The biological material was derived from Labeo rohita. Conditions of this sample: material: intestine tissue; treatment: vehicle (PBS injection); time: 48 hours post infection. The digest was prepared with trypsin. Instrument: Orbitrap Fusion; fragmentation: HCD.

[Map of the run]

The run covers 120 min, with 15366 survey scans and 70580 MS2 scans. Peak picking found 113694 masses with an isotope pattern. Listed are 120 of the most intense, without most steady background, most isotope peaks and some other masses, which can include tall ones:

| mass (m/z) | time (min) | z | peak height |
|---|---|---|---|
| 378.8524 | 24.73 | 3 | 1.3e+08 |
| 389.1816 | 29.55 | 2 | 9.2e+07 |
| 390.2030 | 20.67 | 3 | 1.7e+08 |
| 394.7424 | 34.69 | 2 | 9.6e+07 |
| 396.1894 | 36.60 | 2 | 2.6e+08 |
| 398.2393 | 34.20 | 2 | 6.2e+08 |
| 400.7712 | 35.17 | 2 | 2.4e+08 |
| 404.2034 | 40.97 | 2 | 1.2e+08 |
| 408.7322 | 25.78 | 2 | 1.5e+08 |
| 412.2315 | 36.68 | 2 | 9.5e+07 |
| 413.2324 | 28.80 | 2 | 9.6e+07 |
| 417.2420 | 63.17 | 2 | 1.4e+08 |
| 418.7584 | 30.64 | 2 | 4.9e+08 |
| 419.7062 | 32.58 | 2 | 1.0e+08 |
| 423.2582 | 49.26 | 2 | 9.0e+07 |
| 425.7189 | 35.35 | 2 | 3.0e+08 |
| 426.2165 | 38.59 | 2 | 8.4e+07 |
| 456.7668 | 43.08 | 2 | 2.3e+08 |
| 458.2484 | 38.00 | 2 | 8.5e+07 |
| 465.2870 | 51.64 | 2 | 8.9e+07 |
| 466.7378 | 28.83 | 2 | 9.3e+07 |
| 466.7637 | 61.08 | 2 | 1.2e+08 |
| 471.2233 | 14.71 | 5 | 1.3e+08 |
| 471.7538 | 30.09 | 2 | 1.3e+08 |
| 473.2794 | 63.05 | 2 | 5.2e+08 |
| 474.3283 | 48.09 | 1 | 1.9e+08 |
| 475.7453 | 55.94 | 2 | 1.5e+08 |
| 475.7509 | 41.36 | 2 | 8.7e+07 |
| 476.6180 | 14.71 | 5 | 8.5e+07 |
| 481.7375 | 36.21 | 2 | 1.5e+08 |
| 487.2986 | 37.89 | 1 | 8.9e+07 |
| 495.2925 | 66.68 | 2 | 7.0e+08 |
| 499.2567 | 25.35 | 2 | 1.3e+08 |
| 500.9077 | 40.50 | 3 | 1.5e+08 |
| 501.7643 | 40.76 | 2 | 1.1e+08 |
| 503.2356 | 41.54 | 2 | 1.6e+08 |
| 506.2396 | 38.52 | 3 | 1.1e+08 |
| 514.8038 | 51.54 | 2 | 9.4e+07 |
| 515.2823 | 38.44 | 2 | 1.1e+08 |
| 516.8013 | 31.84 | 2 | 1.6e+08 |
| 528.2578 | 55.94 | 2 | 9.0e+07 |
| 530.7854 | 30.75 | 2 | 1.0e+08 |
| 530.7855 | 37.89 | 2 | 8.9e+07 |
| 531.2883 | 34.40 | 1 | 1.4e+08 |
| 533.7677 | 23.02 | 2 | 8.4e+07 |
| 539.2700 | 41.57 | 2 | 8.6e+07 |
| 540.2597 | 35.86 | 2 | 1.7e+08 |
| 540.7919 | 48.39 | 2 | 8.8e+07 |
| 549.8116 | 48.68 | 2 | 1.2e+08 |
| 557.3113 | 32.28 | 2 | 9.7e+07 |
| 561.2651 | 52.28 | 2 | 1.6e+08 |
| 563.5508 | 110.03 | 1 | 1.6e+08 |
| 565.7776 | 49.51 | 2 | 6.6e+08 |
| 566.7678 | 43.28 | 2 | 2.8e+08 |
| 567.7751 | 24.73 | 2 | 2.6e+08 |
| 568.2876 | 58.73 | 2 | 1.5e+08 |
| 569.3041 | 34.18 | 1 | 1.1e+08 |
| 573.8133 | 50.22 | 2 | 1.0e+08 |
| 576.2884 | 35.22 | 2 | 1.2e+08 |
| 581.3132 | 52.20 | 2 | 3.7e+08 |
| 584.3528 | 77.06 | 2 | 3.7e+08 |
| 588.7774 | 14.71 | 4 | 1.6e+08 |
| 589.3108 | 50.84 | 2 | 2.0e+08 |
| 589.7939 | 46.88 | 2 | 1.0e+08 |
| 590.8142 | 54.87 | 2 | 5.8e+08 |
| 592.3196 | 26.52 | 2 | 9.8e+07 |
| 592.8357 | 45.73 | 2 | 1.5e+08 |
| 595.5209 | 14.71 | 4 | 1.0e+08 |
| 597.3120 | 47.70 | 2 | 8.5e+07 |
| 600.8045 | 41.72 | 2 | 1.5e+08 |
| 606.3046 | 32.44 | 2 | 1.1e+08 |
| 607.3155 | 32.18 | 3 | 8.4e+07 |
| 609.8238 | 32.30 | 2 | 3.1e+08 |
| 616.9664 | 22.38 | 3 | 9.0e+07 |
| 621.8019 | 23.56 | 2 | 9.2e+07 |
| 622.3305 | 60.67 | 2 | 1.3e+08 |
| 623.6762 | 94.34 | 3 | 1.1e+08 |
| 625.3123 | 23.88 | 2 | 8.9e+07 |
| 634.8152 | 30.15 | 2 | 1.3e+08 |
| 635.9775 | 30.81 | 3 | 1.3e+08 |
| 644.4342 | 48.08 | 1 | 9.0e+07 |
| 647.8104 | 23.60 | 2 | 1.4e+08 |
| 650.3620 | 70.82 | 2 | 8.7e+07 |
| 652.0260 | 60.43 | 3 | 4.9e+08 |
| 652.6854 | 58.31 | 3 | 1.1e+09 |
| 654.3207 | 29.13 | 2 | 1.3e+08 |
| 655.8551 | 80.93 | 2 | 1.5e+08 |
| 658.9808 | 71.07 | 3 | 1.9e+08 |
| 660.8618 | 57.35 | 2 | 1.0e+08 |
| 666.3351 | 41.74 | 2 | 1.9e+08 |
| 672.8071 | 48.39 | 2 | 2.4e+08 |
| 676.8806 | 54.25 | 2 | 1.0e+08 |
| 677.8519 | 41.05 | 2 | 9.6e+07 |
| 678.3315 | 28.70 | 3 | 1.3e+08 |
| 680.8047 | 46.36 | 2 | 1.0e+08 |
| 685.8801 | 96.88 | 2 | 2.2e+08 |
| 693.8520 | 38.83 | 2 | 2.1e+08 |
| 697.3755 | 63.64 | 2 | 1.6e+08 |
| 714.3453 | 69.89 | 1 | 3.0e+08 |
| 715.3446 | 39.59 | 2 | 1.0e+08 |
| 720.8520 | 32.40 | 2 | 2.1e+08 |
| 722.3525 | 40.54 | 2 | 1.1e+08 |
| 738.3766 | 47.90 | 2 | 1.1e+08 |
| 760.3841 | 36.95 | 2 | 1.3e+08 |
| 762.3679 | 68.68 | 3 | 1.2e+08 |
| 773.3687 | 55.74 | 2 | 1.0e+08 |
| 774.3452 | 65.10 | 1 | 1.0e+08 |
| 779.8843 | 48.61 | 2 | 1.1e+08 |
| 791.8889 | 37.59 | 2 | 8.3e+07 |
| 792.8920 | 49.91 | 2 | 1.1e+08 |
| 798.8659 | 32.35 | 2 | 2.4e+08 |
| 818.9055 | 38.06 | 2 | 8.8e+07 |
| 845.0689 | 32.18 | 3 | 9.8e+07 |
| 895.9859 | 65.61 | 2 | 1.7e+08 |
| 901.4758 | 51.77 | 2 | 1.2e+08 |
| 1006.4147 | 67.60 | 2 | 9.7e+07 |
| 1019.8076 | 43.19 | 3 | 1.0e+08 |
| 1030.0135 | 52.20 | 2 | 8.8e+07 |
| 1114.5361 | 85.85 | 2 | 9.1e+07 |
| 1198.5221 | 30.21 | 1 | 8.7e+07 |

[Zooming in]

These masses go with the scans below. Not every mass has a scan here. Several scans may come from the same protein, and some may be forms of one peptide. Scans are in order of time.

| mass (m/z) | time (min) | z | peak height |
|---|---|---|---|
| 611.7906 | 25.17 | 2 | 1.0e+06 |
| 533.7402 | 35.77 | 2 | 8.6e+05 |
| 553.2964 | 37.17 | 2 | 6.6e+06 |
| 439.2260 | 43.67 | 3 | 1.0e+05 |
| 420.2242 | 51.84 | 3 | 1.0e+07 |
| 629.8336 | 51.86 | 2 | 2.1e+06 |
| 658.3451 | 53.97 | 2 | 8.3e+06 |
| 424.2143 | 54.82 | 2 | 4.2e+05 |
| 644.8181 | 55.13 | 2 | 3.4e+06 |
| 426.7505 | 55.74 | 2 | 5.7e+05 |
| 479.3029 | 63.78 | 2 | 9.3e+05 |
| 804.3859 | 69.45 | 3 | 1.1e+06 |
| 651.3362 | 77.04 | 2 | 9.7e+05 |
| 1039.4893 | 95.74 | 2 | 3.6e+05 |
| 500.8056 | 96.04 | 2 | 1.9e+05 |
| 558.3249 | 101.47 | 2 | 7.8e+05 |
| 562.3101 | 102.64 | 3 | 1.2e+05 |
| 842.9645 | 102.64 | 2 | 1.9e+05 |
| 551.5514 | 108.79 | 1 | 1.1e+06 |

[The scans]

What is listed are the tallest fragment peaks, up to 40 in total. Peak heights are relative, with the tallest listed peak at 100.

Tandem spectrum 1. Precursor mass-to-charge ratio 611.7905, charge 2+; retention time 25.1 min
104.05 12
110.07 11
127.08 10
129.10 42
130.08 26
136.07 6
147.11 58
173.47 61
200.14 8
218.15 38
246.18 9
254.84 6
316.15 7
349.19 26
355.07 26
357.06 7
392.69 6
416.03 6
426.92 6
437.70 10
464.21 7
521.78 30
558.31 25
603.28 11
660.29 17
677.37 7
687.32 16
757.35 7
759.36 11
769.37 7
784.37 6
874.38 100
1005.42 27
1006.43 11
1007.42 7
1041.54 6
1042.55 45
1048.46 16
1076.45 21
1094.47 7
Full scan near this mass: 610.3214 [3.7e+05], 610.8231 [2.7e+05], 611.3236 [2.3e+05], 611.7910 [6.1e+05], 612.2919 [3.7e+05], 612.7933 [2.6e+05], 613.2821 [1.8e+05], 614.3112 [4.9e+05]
Peak identities: y1 147.11, y2 218.15, y3 349.19, y4 464.21, b6 660.29, b7 759.36, b8 874.38, b8++ 437.70, b9 1005.42, b10 1076.45, y1-H2O 129.10, y1-NH3 130.08, y2-H2O 200.14, y10-H2O 1048.46, precursor-NH3++ 603.28, internal TVD 316.15, immonium M 104.05
Likeliest peptide: RDESATVDMAK (secure)

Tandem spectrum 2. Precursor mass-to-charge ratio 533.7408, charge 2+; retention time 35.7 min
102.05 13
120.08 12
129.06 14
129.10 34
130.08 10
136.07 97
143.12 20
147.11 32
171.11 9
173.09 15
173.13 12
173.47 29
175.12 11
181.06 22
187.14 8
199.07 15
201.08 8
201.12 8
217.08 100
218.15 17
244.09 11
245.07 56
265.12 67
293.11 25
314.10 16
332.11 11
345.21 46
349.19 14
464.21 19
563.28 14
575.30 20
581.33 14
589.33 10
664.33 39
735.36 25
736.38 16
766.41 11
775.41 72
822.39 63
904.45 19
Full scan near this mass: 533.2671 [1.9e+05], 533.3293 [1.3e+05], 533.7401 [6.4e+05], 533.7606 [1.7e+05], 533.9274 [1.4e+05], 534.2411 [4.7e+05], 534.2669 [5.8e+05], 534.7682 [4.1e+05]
Compared with scan 1, the neutral mass is about 156.10 Da lighter. Recurring here: that scan's y1, y2, y3 and y4.
Peak identities: y1 147.11, y2 218.15, y3 349.19, y4 464.21, y5 563.28, y6 664.33, y7 735.36, y8 822.39, b2 245.07, b3 332.11, y1-H2O 129.10, y1-NH3 130.08, y2-NH3 201.12, b3-H2O 314.10, a2 217.08, internal AT 173.09, immonium E 102.05
Likeliest peptide: DESATVDMAK (secure)

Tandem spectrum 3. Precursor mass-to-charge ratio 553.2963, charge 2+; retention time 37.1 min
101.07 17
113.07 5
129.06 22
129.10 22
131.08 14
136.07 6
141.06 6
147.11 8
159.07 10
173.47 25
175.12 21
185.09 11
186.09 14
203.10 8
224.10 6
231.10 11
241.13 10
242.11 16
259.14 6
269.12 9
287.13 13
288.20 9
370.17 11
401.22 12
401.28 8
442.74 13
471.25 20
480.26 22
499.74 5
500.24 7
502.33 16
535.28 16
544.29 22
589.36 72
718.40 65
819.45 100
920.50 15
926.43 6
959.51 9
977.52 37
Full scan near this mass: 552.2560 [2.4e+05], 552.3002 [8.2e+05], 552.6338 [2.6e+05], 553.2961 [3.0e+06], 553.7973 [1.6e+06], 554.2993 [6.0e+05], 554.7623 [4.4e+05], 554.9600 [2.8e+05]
Peak identities: y1 175.12, y2 288.20, y3 401.28, y4 502.33, y5 589.36, y6 718.40, y7 819.45, y8 920.50, y9 977.52, b2 129.06, b3 186.09, b4 287.13, y7-H2O++ 401.22, y9-H2O 959.51, y9-H2O++ 480.26, b4-H2O 269.12, b5-H2O 370.17, a2 101.07, a4 259.14, precursor-H2O++ 544.29, internal GT-CO 131.08, internal GT-H2O 141.06, internal GT 159.07, internal TT-H2O 185.09, internal TT 203.10, internal TE 231.10
Likeliest peptide: GAGTTESTLIR (secure)

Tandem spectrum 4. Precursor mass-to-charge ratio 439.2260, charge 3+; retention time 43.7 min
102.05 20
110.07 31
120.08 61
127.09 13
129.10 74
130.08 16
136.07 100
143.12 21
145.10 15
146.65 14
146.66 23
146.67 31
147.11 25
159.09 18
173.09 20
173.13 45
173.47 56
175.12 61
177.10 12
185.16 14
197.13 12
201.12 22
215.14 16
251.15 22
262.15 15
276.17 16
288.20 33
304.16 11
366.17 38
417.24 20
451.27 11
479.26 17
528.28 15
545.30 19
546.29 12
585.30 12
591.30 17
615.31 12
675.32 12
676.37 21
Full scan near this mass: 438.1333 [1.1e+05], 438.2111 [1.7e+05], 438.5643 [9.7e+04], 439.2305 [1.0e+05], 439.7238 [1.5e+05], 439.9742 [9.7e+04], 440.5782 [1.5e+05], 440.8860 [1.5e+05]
Peak identities: y1 175.12, y2 288.20, y3 417.24, y4 545.30, b2 251.15, b3 366.17, b4 479.26, y4-NH3 528.28, a4 451.27, immonium E 102.05, immonium H 110.07, immonium Y 136.07
Likeliest peptide: LHDLYEQEIR (probable)

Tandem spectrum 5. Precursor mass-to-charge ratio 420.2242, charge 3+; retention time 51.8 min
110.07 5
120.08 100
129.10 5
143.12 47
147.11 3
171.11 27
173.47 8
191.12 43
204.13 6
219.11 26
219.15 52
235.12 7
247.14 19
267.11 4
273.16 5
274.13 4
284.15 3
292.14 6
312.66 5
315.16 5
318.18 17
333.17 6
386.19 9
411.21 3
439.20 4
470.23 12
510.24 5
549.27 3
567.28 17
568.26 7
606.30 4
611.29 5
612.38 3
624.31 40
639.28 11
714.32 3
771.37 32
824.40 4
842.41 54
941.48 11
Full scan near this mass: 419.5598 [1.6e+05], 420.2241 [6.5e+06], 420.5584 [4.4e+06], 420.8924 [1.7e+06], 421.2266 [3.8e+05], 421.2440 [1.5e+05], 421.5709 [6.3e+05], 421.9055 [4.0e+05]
Peak identities: y1 147.11, y2 204.13, y3 333.17, y4 470.23, y5 567.28, y5++ 284.15, y6 624.31, y6++ 312.66, y7 771.37, y7++ 386.19, y8 842.41, y9 941.48, b2 171.11, b3 318.18, y1-H2O 129.10, y3-H2O 315.16, y5-H2O 549.27, y6-H2O 606.30, y8-H2O 824.40, a2 143.12, internal AF-CO 191.12, internal AF 219.11, internal FV-CO 219.15, internal PH 235.12, internal FV 247.14, internal HE 267.11, internal GPH 292.14, internal FGPH 439.20, immonium H 110.07, immonium F 120.08
Likeliest peptide: VAFVAFGPHEGK (secure)

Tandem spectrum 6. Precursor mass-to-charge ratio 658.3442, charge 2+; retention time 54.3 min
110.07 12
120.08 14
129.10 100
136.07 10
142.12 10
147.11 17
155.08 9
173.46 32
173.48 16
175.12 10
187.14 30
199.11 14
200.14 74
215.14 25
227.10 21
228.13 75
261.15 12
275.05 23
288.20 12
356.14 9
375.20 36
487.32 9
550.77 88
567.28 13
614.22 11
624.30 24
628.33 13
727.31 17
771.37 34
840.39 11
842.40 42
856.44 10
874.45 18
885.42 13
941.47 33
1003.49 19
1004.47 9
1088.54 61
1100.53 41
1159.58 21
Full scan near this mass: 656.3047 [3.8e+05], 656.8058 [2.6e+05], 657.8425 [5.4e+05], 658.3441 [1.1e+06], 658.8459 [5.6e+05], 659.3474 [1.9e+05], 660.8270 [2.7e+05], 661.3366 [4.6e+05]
Relative to scan 5, this peptide measures about 57.02 Da heavier. The peaks in common include scan 5's y1, y5, y6, y7, y8 and y9. Moved by the same mass: that scan's b2 to 228.13, b3 to 375.20.
Peak identities: y1 147.11, y5 567.28, y6 624.30, y7 771.37, y8 842.40, y9 941.47, y10 1088.54, y11 1159.58, b2 228.13, b3 375.20, a1 129.10, a2 200.14, internal GP 155.08, immonium H 110.07, immonium F 120.08
Likeliest peptide: [Carbamidomethyl]-VAFVAFGPHEGK (favoured)

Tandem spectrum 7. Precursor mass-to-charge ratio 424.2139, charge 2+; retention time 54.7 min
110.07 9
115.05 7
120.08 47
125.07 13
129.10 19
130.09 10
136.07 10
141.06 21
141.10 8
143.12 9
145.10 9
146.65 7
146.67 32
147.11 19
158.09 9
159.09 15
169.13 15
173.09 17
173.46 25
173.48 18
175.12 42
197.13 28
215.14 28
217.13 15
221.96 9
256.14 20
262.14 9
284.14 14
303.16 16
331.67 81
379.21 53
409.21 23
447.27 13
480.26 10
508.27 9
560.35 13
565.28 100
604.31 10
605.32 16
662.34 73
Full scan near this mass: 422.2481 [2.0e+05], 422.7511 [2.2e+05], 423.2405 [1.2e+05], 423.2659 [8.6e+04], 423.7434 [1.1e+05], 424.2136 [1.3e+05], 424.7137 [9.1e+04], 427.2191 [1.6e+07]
Peak identities: y1 175.12, y3 379.21, y4 565.28, y5 662.34, y5++ 331.67, b2 115.05, a3 158.09, internal PW-CO 256.14, internal PW 284.14, immonium F 120.08, immonium W 159.09
Likeliest peptide: GGAPWGFR (secure)

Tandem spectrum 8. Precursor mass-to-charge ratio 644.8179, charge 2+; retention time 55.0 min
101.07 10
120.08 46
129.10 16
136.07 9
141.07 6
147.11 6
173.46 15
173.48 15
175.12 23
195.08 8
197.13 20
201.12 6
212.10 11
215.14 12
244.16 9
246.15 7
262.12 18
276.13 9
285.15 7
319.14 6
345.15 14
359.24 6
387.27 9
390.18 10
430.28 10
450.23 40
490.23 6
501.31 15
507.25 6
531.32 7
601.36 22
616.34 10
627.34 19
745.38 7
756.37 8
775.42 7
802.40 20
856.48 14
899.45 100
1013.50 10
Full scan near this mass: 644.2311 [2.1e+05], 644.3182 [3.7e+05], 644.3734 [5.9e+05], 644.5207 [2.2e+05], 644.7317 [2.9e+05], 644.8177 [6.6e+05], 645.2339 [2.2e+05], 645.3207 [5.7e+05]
Peak identities: y1 175.12, y3 359.24, y4 430.28, y5 501.31, y6 616.34, y7 745.38, y8 802.40, y9 899.45, y9++ 450.23, y10 1013.50, y10++ 507.25, b3 276.13, b4 390.18, a2 101.07, internal NP 212.10, internal FN 262.12, internal GFN 319.14, immonium F 120.08
Likeliest peptide: AGFNPGEDAAALR (secure)

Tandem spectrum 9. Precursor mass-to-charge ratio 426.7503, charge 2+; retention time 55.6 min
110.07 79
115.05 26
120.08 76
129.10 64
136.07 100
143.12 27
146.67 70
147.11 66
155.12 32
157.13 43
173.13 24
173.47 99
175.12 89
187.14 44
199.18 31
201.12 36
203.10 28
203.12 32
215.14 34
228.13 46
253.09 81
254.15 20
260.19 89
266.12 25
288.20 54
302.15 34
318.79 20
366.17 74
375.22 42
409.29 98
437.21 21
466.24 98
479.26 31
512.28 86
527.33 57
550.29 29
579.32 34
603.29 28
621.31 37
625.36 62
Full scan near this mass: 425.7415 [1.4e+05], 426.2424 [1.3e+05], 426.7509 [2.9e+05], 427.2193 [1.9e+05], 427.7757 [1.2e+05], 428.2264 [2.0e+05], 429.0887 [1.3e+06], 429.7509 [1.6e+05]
Peak identities: y1 147.11, y2 260.19, y3 375.22, y4 512.28, y5 625.36, b1 115.05, b2 228.13, y1-H2O 129.10, internal IHD 366.17, internal LIHD 479.26, immonium H 110.07
Likeliest peptide: [Carbamyl]-ALIHDLK (probable)

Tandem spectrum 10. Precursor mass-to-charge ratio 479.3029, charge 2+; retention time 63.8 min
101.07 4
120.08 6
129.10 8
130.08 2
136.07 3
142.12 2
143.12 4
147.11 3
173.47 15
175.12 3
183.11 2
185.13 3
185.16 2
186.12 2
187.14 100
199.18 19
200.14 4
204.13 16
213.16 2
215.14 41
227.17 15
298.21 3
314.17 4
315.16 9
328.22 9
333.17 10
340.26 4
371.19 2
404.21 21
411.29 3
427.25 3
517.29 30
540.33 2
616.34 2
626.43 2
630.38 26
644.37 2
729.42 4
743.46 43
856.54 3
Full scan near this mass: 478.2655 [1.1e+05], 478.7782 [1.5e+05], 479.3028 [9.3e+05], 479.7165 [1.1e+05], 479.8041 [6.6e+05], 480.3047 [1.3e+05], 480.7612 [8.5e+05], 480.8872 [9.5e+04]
Peak identities: y1 147.11, y2 204.13, y3 333.17, y4 404.21, y5 517.29, y6 630.38, y7 743.46, y8 856.54, b2 215.14, b3 328.22, y1-H2O 129.10, y1-NH3 130.08, y2-H2O 186.12, y3-H2O 315.16, a2 187.14, internal LA 185.13, internal LL-CO 199.18, internal LL 227.17, internal ILA 298.21, internal LAE 314.17, internal LLI 340.26, internal LAEG 371.19, internal LILA 411.29, internal ILAE 427.25
Likeliest peptide: TLLILAEGK (secure)

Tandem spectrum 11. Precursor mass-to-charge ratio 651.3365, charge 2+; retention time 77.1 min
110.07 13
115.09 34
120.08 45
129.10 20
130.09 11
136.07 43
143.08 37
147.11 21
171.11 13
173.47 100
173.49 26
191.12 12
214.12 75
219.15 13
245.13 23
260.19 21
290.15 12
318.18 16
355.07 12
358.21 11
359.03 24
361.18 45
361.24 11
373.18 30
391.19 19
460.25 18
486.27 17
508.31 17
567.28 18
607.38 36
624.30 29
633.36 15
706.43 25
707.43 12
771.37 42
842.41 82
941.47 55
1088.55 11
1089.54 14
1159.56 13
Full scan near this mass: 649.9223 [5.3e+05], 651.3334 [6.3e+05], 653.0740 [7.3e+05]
Against scan 5, the neutral mass is about 43.01 Da heavier. Shared peaks include that scan's y1, y5, y6, y7, y8 and y9. Moved by the same mass: scan 5's b2 to 214.12, b3 to 361.18.
Peak identities: y1 147.11, y5 567.28, y6 624.30, y7 771.37, y8 842.41, y9 941.47, y10 1088.55, b1 143.08, b2 214.12, b3 361.18, b4 460.25, y1-H2O 129.10, y1-NH3 130.09, a1 115.09, internal VA 171.11, internal AFV 318.18, internal AFGP 373.18, immonium H 110.07, immonium F 120.08
Likeliest peptide: [Carbamyl]-VAFVAFGPHEGK (probable)

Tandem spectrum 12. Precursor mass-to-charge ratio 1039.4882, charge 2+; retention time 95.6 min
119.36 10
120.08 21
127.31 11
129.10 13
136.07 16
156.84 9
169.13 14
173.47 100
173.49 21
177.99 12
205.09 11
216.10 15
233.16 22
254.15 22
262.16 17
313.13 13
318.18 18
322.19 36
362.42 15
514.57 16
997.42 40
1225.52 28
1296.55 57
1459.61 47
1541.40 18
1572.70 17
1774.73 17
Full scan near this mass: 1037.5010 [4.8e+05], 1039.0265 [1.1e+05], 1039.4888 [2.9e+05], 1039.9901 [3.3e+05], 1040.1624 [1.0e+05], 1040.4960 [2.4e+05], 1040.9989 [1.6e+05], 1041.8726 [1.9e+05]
Peak identities: y2 322.19, y9 997.42, y11 1225.52, y12 1296.55, y13 1459.61, y14 1572.70, b3 318.18, a2 233.16, internal TGG 216.10, immonium F 120.08, immonium Y 136.07
Likeliest peptide: LFGTSLYADIESETGGDFR (probable)

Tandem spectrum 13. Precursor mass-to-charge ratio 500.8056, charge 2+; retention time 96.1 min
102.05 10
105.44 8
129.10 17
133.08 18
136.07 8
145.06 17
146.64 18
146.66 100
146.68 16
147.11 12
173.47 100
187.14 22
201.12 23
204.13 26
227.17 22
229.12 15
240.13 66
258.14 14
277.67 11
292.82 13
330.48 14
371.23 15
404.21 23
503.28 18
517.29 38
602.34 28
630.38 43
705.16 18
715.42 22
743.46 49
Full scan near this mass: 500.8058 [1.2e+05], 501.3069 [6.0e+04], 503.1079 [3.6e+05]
Compared with scan 10, this peptide measures about 43.01 Da heavier. The peaks in common include that scan's y1, y2, y4, y5, y6 and y7. Moved by the same mass: scan 10's b2 to 258.14.
Peak identities: y1 147.11, y2 204.13, y4 404.21, y5 517.29, y6 630.38, y7 743.46, b1 145.06, b2 258.14, y1-H2O 129.10, b2-H2O 240.13, immonium E 102.05
Likeliest peptide: [Carbamyl]-TLLILAEGK (probable)

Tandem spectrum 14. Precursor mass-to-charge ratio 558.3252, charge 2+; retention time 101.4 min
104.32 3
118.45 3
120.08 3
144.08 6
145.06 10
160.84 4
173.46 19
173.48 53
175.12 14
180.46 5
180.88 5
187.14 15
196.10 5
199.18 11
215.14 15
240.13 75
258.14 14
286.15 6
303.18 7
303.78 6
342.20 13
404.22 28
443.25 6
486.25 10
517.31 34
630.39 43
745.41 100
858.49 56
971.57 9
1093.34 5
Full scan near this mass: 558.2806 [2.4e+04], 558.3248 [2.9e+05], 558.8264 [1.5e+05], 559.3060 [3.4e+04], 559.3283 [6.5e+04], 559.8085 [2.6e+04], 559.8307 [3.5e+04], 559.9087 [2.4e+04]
Peak identities: y1 175.12, y2 303.18, y3 404.22, y4 517.31, y5 630.39, y6 745.41, y7 858.49, y8 971.57, b1 145.06, b2 258.14, b4 486.25, y2-NH3 286.15, b2-H2O 240.13, internal LT-CO 187.14, internal LT 215.14, internal LID 342.20, internal DILT 443.25
Likeliest peptide: [Carbamyl]-TLIDILTQR (probable)

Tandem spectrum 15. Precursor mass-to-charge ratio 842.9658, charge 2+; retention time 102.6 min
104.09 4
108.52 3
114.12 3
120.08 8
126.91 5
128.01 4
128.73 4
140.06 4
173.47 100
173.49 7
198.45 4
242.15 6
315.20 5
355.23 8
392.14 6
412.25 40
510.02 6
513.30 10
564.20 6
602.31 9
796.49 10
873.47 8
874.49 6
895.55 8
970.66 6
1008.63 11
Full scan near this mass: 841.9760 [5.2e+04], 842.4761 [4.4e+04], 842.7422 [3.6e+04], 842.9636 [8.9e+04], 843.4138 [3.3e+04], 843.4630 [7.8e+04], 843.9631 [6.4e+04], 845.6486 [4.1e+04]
Peak identities: y3 315.20, y4 412.25, y5 513.30, y8 796.49, y9 895.55, y10 1008.63, b5 564.20, internal DFE 392.14, immonium F 120.08
Likeliest peptide: GDFEDILVALVTPPAK (probable)

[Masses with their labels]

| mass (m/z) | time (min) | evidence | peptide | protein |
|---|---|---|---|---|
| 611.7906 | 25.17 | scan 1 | RDESATVDMAK | Annexin (A0A498MM94) |
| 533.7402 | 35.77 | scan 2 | DESATVDMAK | Annexin (A0A498MM94) |
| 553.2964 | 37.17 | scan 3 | GAGTTESTLIR | Annexin (A0A498MM94) |
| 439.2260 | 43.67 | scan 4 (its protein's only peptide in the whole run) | LHDLYEQEIR | Low molecular weight neuronal intermediate filament (A0ABQ8MRT0) (rests on one peptide) |
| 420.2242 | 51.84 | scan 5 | VAFVAFGPHEGK | 60S ribosomal protein L14 (A0ABQ8LQK5) |
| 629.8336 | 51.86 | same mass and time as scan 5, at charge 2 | VAFVAFGPHEGK | 60S ribosomal protein L14 (A0ABQ8LQK5) |
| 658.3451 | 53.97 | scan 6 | [Carbamidomethyl]-VAFVAFGPHEGK (uncertain) | 60S ribosomal protein L14 (A0ABQ8LQK5), if the peptide is right |
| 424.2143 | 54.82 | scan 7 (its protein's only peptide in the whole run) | GGAPWGFR | Synaptopodin-2-like isoform X1 (A0A498NJ38) (rests on one peptide) |
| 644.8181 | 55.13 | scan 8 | AGFNPGEDAAALR | Annexin (A0A498MM94) |
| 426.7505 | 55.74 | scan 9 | [Carbamyl]-ALIHDLK | Annexin (A0A498MM94) |
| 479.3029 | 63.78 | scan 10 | TLLILAEGK | Annexin (A0A498MM94) |
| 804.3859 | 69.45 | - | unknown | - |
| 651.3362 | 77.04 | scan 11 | [Carbamyl]-VAFVAFGPHEGK | 60S ribosomal protein L14 (A0ABQ8LQK5) |
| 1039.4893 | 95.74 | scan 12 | LFGTSLYADIESETGGDFR | Annexin (A0A498MM94) |
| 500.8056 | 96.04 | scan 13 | [Carbamyl]-TLLILAEGK | Annexin (A0A498MM94) |
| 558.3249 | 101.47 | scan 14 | [Carbamyl]-TLIDILTQR | Annexin (A0A498MM94) |
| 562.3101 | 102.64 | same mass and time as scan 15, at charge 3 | GDFEDILVALVTPPAK | Annexin (A0A498MM94) |
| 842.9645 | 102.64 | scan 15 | GDFEDILVALVTPPAK | Annexin (A0A498MM94) |
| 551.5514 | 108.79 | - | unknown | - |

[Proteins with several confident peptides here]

- Scans 1, 2, 3, 8, 9, 10, 12, 13, 14 and 15: 9 peptides of Annexin (ROHU_024301, A0A498MM94). These scans cover residues 204-216, 228-236, 266-281, 327-333, 343-362, 369-379 and 399-417 of its 429 residues.